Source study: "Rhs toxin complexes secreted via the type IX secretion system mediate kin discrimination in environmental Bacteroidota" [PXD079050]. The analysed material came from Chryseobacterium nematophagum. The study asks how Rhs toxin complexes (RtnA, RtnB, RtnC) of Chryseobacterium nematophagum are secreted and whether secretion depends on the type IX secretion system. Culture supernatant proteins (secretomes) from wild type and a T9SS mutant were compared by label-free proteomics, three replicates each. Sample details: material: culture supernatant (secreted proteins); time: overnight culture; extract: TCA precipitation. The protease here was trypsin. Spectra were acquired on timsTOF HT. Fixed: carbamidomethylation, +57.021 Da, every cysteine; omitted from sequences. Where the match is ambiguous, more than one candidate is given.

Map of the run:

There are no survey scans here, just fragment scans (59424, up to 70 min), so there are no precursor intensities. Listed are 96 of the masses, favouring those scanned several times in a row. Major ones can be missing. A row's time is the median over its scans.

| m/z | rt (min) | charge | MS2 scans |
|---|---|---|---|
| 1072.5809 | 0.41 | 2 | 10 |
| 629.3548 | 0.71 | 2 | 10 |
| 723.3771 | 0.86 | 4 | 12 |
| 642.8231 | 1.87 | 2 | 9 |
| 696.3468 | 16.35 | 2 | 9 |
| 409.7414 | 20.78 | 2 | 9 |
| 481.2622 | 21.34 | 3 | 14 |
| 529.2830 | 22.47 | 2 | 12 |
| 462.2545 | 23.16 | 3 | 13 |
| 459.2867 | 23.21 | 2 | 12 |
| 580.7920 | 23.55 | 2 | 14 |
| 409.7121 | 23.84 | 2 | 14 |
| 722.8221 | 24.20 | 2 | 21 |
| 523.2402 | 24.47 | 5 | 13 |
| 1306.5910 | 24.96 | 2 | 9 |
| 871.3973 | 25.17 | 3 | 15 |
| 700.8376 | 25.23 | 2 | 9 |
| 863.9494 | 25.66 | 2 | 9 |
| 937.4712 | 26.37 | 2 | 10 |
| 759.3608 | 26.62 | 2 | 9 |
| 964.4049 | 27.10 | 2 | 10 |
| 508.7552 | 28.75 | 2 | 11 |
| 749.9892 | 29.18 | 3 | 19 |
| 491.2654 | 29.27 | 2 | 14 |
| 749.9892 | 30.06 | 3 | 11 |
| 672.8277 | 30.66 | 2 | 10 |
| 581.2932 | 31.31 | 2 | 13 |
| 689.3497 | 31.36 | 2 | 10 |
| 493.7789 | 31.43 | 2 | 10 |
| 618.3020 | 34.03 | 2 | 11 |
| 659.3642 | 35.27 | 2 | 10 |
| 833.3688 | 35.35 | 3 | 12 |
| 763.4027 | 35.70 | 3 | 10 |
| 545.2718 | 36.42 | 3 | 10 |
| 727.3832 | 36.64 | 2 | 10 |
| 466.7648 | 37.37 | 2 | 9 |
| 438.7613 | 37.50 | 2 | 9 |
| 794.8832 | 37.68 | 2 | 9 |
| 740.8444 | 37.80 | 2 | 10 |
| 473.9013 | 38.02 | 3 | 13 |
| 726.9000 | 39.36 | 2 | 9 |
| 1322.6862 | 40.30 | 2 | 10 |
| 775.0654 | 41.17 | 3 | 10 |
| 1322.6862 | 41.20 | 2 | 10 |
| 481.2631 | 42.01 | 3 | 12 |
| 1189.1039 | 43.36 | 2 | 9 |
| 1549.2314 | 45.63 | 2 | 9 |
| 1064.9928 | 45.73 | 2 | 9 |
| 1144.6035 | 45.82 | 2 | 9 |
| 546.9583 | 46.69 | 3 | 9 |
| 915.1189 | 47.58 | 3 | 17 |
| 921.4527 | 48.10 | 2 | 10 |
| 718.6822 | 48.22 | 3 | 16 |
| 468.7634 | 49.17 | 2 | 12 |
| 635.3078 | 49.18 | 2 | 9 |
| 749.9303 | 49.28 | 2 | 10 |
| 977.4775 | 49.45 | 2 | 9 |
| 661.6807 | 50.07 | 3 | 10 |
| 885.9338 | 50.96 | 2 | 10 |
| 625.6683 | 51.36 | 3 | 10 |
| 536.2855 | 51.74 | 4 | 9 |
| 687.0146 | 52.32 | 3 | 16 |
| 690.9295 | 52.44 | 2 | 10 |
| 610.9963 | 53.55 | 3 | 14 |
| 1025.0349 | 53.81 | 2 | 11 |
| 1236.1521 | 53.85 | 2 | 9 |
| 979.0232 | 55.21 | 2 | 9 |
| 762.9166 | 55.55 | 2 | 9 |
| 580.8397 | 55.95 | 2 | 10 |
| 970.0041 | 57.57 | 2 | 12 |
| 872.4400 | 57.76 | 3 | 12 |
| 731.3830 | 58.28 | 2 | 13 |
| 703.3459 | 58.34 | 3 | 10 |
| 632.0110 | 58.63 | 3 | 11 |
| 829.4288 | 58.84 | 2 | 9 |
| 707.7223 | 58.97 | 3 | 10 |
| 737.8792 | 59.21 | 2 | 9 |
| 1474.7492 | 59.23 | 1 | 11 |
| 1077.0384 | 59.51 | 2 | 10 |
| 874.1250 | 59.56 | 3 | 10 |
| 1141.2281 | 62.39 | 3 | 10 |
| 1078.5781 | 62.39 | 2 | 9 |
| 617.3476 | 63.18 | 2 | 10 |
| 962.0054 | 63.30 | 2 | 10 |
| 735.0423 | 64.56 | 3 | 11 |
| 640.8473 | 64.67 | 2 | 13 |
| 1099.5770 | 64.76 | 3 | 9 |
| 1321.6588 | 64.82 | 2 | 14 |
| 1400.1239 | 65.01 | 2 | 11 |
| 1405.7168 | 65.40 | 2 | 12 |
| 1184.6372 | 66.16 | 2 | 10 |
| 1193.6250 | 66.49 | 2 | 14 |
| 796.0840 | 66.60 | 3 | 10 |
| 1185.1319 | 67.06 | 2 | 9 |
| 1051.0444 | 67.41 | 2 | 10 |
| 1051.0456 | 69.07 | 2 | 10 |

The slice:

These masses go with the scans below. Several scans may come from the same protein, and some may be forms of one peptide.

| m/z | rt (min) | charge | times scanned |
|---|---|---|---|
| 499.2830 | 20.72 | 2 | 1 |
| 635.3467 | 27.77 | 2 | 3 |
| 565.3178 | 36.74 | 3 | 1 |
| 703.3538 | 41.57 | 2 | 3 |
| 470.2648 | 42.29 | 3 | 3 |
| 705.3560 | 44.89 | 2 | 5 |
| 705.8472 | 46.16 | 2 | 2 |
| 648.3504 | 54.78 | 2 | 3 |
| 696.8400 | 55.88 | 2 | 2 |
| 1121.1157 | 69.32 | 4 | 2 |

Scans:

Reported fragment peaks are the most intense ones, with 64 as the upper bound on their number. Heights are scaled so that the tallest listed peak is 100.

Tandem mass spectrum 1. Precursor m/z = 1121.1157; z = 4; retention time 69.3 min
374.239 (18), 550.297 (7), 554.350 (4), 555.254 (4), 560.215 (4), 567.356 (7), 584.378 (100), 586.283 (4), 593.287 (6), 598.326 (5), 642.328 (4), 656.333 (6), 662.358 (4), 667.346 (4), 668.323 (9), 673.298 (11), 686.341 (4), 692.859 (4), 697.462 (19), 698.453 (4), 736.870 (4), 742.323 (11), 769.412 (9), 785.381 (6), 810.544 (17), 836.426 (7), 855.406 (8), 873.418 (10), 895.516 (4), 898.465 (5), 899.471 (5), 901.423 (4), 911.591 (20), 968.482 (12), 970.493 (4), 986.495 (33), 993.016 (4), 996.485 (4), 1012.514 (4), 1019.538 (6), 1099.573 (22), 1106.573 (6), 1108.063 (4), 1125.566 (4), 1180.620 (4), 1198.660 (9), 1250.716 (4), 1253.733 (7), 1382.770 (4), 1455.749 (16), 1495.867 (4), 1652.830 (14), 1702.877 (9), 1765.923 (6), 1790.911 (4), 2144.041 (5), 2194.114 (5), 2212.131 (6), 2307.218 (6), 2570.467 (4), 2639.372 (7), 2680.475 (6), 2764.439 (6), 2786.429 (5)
Candidate: no confident match

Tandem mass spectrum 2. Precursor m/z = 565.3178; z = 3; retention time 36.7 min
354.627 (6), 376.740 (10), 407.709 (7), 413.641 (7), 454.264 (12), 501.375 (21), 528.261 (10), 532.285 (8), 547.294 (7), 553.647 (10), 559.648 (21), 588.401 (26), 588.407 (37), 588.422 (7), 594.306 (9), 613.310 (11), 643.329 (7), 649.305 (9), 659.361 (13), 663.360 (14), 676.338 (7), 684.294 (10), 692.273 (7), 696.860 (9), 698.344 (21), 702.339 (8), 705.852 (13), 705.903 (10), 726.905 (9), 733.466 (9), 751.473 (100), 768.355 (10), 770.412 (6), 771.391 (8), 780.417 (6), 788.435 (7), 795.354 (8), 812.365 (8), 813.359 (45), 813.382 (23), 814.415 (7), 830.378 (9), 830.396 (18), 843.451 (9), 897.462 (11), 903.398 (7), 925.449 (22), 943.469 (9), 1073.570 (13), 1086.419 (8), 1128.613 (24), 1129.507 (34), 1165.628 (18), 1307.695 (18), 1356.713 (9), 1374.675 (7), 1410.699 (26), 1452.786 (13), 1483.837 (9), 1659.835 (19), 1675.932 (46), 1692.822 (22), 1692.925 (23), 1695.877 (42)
Candidate: QLKTEDDIYSILKK (90%)
Fragment ions: 454.264 b4-NH3+; 501.375 y4+; 559.648 prec-NH3+++; 588.407 y5+; 698.344 b6-NH3+; 726.905 y12++; 733.466 y6-H2O+; 751.473 y6+; 812.365 b7-H2O+; 813.359 b7-NH3+; 830.396 b7+; 925.449 b8-H2O+; 943.469 b8+; 1307.695 y11-NH3+; 1452.786 y12+

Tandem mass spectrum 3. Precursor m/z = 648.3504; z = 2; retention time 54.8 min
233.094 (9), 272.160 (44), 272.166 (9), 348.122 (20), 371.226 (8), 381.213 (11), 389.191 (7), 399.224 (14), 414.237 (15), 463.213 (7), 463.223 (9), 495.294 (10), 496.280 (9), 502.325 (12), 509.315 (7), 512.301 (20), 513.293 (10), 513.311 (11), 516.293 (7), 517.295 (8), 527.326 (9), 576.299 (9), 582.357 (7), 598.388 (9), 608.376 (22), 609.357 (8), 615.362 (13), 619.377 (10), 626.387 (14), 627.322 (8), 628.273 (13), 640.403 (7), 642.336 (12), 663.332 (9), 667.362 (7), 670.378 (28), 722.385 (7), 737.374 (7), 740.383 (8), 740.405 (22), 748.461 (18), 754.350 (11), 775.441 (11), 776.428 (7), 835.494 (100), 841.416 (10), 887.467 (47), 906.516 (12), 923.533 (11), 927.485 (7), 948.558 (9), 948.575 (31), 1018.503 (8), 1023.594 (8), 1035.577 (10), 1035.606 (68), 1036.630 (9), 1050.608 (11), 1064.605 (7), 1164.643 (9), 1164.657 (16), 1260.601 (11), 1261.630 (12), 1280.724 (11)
Candidate: MESISVFEIIK (99%)
Fragment ions: 233.094 a2+; 348.122 b3+; 502.325 y4+; 748.461 y6+; 835.494 y7+; 948.575 y8+; 1018.503 b9-H2O+; 1035.606 y9+; 1164.657 y10+

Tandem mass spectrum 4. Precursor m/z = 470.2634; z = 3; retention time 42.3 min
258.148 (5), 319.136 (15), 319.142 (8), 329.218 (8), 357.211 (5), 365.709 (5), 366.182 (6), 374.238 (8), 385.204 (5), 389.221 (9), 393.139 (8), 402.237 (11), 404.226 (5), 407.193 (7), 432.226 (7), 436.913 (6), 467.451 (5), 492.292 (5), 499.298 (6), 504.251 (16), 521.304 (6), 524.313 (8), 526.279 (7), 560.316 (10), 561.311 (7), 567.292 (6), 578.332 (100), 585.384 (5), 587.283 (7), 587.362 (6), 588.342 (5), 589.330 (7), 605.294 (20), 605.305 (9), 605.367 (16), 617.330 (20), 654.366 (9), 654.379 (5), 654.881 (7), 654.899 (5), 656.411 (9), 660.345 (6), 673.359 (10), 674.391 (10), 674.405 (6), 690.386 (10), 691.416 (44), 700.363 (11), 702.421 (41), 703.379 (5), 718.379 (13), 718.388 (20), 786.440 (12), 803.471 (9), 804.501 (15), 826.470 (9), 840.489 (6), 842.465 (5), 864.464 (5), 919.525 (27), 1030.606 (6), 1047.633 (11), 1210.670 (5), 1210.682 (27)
Candidate: TPYKDLLGFNIK (99%)
Fragment ions: 319.142 GFN internal; 357.211 y3-NH3+; 374.238 y3+; 389.221 PYK internal; 407.193 YKD internal; 432.226 LGFN internal; 521.304 y4+; 524.313 y9++; 561.311 y5-NH3+; 578.332 y5+; 587.283 b5-H2O+; 605.294 b5+; 617.330 PYKDL internal; 654.366 y11++; 674.391 y6-NH3+; 690.386 a6+; 691.416 y6+; 700.363 b6-H2O+; 718.379 b6+; 804.501 y7+; 919.525 y8+; 1030.606 y9-NH3+; 1047.633 y9+; 1210.682 y10+

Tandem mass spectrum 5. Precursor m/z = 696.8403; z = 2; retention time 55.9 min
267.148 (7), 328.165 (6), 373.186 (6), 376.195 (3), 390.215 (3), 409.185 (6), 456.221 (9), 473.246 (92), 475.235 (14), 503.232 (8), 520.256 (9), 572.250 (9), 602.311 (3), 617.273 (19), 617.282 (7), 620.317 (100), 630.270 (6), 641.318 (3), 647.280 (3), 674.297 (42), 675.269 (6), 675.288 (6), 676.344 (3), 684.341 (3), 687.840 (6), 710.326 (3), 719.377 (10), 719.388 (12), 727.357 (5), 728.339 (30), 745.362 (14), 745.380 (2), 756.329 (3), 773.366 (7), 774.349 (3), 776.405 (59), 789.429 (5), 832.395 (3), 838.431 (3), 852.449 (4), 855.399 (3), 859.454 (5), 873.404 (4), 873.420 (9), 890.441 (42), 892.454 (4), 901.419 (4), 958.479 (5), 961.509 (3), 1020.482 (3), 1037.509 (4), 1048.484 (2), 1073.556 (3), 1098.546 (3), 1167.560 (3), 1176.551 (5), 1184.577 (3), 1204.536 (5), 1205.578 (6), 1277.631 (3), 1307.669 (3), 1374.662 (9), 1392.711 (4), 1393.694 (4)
Candidate: (pyro)-QPFFNGVFPSNR (99%)
Fragment ions: 328.165 a3+; 376.195 y3+; 409.185 FFN internal; 456.221 y4-NH3+; 473.246 y4+; 475.235 a4+; 503.232 b4+; 602.311 y5-H2O+; 617.273 b5+; 620.317 y5+; 641.318 y11++; 674.297 b6+; 687.840 prec-H2O++; 719.388 y6+; 756.329 b7-NH3+; 773.366 b7+; 776.405 y7+; 873.420 y8-NH3+; 890.441 y8+; 1020.482 y9-NH3+; 1037.509 y9+; 1167.560 y10-NH3+; 1184.577 y10+

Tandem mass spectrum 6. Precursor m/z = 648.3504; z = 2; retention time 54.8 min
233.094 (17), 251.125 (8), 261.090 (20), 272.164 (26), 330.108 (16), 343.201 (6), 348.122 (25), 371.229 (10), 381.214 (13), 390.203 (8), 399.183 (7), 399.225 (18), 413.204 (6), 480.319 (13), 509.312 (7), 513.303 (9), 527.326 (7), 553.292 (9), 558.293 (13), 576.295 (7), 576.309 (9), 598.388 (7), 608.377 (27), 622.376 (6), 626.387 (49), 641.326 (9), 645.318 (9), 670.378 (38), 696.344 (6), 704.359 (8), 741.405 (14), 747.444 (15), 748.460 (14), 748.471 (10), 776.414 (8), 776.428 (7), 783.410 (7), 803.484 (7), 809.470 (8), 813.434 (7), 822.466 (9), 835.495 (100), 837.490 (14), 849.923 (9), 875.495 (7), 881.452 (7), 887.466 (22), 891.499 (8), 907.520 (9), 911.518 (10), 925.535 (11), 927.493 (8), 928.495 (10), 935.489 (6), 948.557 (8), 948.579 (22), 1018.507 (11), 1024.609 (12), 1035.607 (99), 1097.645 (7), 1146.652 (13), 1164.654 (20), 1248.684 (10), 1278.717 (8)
The same precursor as scan 3 and at about the same time. The peaks in common include that scan's b3+, y6+, y7+, y8+, y9+ and y10+.
Candidate: MESISVFEIIK (99%)
Fragment ions: 233.094 a2+; 261.090 b2+; 330.108 b3-H2O+; 348.122 b3+; 390.203 FEI internal; 748.460 y6+; 835.495 y7+; 948.579 y8+; 1035.607 y9+; 1146.652 y10-H2O+; 1164.654 y10+

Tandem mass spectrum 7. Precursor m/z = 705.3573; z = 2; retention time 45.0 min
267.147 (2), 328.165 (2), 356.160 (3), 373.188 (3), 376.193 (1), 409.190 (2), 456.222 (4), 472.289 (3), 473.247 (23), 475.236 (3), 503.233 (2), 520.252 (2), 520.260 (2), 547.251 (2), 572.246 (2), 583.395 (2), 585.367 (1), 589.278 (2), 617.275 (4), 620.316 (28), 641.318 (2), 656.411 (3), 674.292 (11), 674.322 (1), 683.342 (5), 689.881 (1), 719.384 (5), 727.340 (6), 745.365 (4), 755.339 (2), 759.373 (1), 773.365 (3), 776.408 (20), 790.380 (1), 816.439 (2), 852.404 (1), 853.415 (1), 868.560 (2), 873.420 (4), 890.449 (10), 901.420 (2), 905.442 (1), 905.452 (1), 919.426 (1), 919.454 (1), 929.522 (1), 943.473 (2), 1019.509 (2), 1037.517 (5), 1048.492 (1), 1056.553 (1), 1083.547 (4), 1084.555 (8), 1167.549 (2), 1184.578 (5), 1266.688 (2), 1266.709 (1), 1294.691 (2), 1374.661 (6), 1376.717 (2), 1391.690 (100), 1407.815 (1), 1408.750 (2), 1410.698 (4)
Relative to scan 5, the neutral mass is about 17.03 Da heavier. The peaks in common include scan 5's y4+, y5+, y6+, y7+, y8+, y9+, y10+ and y11++. Shifted by that mass: that scan's b4+ to 520.252.
Candidate: QPFFNGVFPSNR (99%)
Fragment ions: 356.160 b3-NH3+; 373.188 b3+; 376.193 y3+; 409.190 FFN internal; 456.222 y4-NH3+; 473.247 y4+; 503.233 b4-NH3+; 520.252 b4+; 617.275 b5-NH3+; 620.316 y5+; 641.318 y11++; 674.292 b6-NH3+; 719.384 y6+; 759.373 y7-NH3+; 773.365 b7-NH3+; 776.408 y7+; 790.380 b7+; 873.420 y8-NH3+; 890.449 y8+; 919.454 b8-H2O+; 1019.509 y9-H2O+; 1037.517 y9+; 1167.549 y10-NH3+; 1184.578 y10+

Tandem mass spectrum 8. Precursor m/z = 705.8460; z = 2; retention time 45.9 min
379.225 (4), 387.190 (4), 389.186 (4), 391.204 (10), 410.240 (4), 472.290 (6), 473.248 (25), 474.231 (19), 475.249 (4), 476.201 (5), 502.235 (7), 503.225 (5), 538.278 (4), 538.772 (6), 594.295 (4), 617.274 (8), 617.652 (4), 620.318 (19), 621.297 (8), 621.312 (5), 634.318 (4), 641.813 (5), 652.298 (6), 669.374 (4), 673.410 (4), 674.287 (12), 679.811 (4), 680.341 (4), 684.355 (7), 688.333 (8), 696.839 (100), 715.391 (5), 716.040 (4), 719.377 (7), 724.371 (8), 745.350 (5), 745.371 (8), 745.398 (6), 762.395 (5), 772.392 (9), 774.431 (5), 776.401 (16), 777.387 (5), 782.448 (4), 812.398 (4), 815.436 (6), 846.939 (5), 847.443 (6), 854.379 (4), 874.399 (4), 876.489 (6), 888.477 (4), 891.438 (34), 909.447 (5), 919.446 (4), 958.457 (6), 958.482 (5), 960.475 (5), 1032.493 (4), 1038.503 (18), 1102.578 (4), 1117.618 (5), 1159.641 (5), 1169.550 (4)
Compared with scan 7, this peptide measures about 0.98 Da heavier. Shared peaks include that scan's y4+, y5+, y6+ and y7+. Moved by the same mass, divided by the ion's charge: scan 7's y8+ to 891.438, y9+ to 1038.503, y11++ to 641.813.
Candidate: QPFFN(deam)GVFPSNR (85%); else QPFFNGVFPSN(deam)R (10%)
Fragment ions under the best match: 473.248 y4+; 503.225 b4-NH3+; 617.274 b5-H2O+; 620.318 y5+; 641.813 y11++; 674.287 b6-H2O+; 696.839 prec-H2O++; 719.377 y6+; 776.401 y7+; 874.399 y8-NH3+; 891.438 y8+; 1038.503 y9+

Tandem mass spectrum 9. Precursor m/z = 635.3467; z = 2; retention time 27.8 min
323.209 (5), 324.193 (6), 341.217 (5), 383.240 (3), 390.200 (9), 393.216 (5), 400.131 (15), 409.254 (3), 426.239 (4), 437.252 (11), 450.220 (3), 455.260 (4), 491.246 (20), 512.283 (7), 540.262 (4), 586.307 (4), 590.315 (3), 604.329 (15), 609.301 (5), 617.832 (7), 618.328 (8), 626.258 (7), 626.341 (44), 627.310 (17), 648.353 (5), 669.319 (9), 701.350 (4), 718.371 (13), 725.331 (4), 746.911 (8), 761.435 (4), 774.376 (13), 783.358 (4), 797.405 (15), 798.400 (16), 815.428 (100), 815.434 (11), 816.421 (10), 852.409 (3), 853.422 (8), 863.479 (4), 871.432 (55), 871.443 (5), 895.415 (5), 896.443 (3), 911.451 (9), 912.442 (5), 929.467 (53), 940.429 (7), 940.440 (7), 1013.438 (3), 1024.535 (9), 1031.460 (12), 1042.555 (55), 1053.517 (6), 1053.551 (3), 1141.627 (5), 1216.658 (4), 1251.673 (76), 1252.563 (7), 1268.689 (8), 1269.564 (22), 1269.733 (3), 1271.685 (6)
Candidate: QVLNPNLTNEK (99%)
Fragment ions: 323.209 b3-H2O+; 324.193 b3-NH3+; 341.217 b3+; 390.200 y3+; 437.252 b4-H2O+; 455.260 b4+; 491.246 y4+; 604.329 y5+; 626.341 prec-H2O++; 648.353 b6-H2O+; 669.319 PNLTNE internal; 701.350 y6-NH3+; 718.371 y6+; 761.435 b7-H2O+; 797.405 y7-H2O+; 798.400 y7-NH3+; 815.428 y7+; 911.451 y8-H2O+; 912.442 y8-NH3+; 929.467 y8+; 1024.535 y9-H2O+; 1042.555 y9+; 1141.627 y10+

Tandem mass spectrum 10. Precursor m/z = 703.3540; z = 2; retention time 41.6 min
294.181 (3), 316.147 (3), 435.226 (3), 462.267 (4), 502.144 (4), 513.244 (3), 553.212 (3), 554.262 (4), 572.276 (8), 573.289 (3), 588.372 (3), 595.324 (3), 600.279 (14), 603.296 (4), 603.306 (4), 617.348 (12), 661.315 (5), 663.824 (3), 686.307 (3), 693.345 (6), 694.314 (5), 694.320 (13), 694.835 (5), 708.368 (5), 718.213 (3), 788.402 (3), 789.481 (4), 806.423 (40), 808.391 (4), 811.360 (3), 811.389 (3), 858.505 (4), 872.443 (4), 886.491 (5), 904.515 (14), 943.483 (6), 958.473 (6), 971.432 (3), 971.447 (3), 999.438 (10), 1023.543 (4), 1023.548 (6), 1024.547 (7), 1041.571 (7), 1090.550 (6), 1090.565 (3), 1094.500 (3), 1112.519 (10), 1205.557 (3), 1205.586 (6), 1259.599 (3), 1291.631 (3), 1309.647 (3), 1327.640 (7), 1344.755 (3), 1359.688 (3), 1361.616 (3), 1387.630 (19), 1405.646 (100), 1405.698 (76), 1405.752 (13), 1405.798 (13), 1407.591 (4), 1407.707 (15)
Candidate: SLDFHPNGMIFK (99%)
Fragment ions: 294.181 y2+; 316.147 b3+; 513.244 LDFH internal; 595.324 y5+; 600.279 b5+; 603.296 y10++; 694.835 prec-NH3++; 806.423 y7+; 943.483 y8+; 971.447 a9+; 999.438 b9+; 1090.550 y9+; 1094.500 b10-H2O+; 1112.519 b10+; 1205.586 y10+; 1259.599 b11+; 1405.698 prec+

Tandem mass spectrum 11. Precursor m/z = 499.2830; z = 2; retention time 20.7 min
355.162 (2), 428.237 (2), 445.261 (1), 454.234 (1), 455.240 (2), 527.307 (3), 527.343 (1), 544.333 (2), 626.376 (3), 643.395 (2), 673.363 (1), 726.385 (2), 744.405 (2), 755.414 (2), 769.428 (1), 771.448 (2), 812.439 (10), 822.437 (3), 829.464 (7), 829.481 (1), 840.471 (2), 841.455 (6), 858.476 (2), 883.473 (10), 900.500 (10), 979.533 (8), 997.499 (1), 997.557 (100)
Candidate: PAGEVVNRR (99%)
Fragment ions: 355.162 b4+; 428.237 y3-NH3+; 445.261 y3+; 454.234 b5+; 527.307 y4-NH3+; 544.333 y4+; 626.376 y5-NH3+; 643.395 y5+; 755.414 y6-NH3+; 812.439 y7-NH3+; 829.464 y7+; 883.473 y8-NH3+; 900.500 y8+; 997.557 prec+

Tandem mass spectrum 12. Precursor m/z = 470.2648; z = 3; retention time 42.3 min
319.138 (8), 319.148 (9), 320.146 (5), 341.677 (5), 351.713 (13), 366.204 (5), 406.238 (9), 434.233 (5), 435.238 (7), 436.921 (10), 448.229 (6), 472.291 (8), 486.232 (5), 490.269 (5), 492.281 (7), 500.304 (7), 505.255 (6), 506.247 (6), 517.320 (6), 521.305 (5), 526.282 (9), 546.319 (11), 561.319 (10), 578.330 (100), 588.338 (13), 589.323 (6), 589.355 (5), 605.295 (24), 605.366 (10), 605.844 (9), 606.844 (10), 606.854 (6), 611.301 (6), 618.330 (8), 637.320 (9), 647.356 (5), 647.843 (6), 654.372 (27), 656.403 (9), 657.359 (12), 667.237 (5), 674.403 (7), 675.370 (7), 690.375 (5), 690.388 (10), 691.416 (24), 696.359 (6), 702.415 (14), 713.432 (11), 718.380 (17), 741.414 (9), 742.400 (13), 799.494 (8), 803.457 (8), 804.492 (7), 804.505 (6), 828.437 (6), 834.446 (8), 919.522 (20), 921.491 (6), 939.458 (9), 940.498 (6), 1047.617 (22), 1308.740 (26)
Same precursor as scan 4 and at about the same time. Shared peaks include that scan's b6+, y4+, y5+, y6+, y7+, y8+, y9+ and y11++.
Candidate: TPYKDLLGFNIK (99%)
Fragment ions: 319.138 GFN internal; 490.269 b4+; 521.305 y4+; 578.330 y5+; 605.295 b5+; 605.844 y10++; 654.372 y11++; 691.416 y6+; 718.380 b6+; 804.492 y7+; 919.522 y8+; 1047.617 y9+

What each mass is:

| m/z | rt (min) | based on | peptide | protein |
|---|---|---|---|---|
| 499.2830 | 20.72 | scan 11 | PAGEVVNRR | TonB-dependent receptor (A0A3M7LE47) |
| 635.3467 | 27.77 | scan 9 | QVLNPNLTNEK | TonB-dependent receptor (A0A3M7LE47) |
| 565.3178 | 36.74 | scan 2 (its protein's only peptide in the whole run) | QLKTEDDIYSILKK | Methylmalonyl-CoA mutase (A0A3M7L6F6) (rests on one peptide) |
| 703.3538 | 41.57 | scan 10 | SLDFHPNGMIFK | L-serine dehydratase (A0A3M7TL35) |
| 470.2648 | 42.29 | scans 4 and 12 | TPYKDLLGFNIK | TonB-dependent receptor (A0A3M7LE47) |
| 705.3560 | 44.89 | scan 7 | QPFFNGVFPSNR | TonB-dependent receptor (A0A3M7LE47) |
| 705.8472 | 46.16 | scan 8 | QPFFN(deam)GVFPSNR (site uncertain) | TonB-dependent receptor (A0A3M7LE47) |
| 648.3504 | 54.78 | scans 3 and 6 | MESISVFEIIK | L-serine dehydratase (A0A3M7TL35) |
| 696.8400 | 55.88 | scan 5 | (pyro)-QPFFNGVFPSNR | TonB-dependent receptor (A0A3M7LE47) |
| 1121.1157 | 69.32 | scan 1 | unknown | - |

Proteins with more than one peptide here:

- Scans 3, 6 and 10: 2 peptides of L-serine dehydratase (D1631_13620, A0A3M7TL35). These scans cover residues 1-11 and 121-132 of its 472 residues.
- Scans 4, 5, 7, 8, 9, 11 and 12: 4 peptides of TonB-dependent receptor (D1632_03275, A0A3M7LE47). These scans cover residues 540-560 and 583-605 of its 867 residues.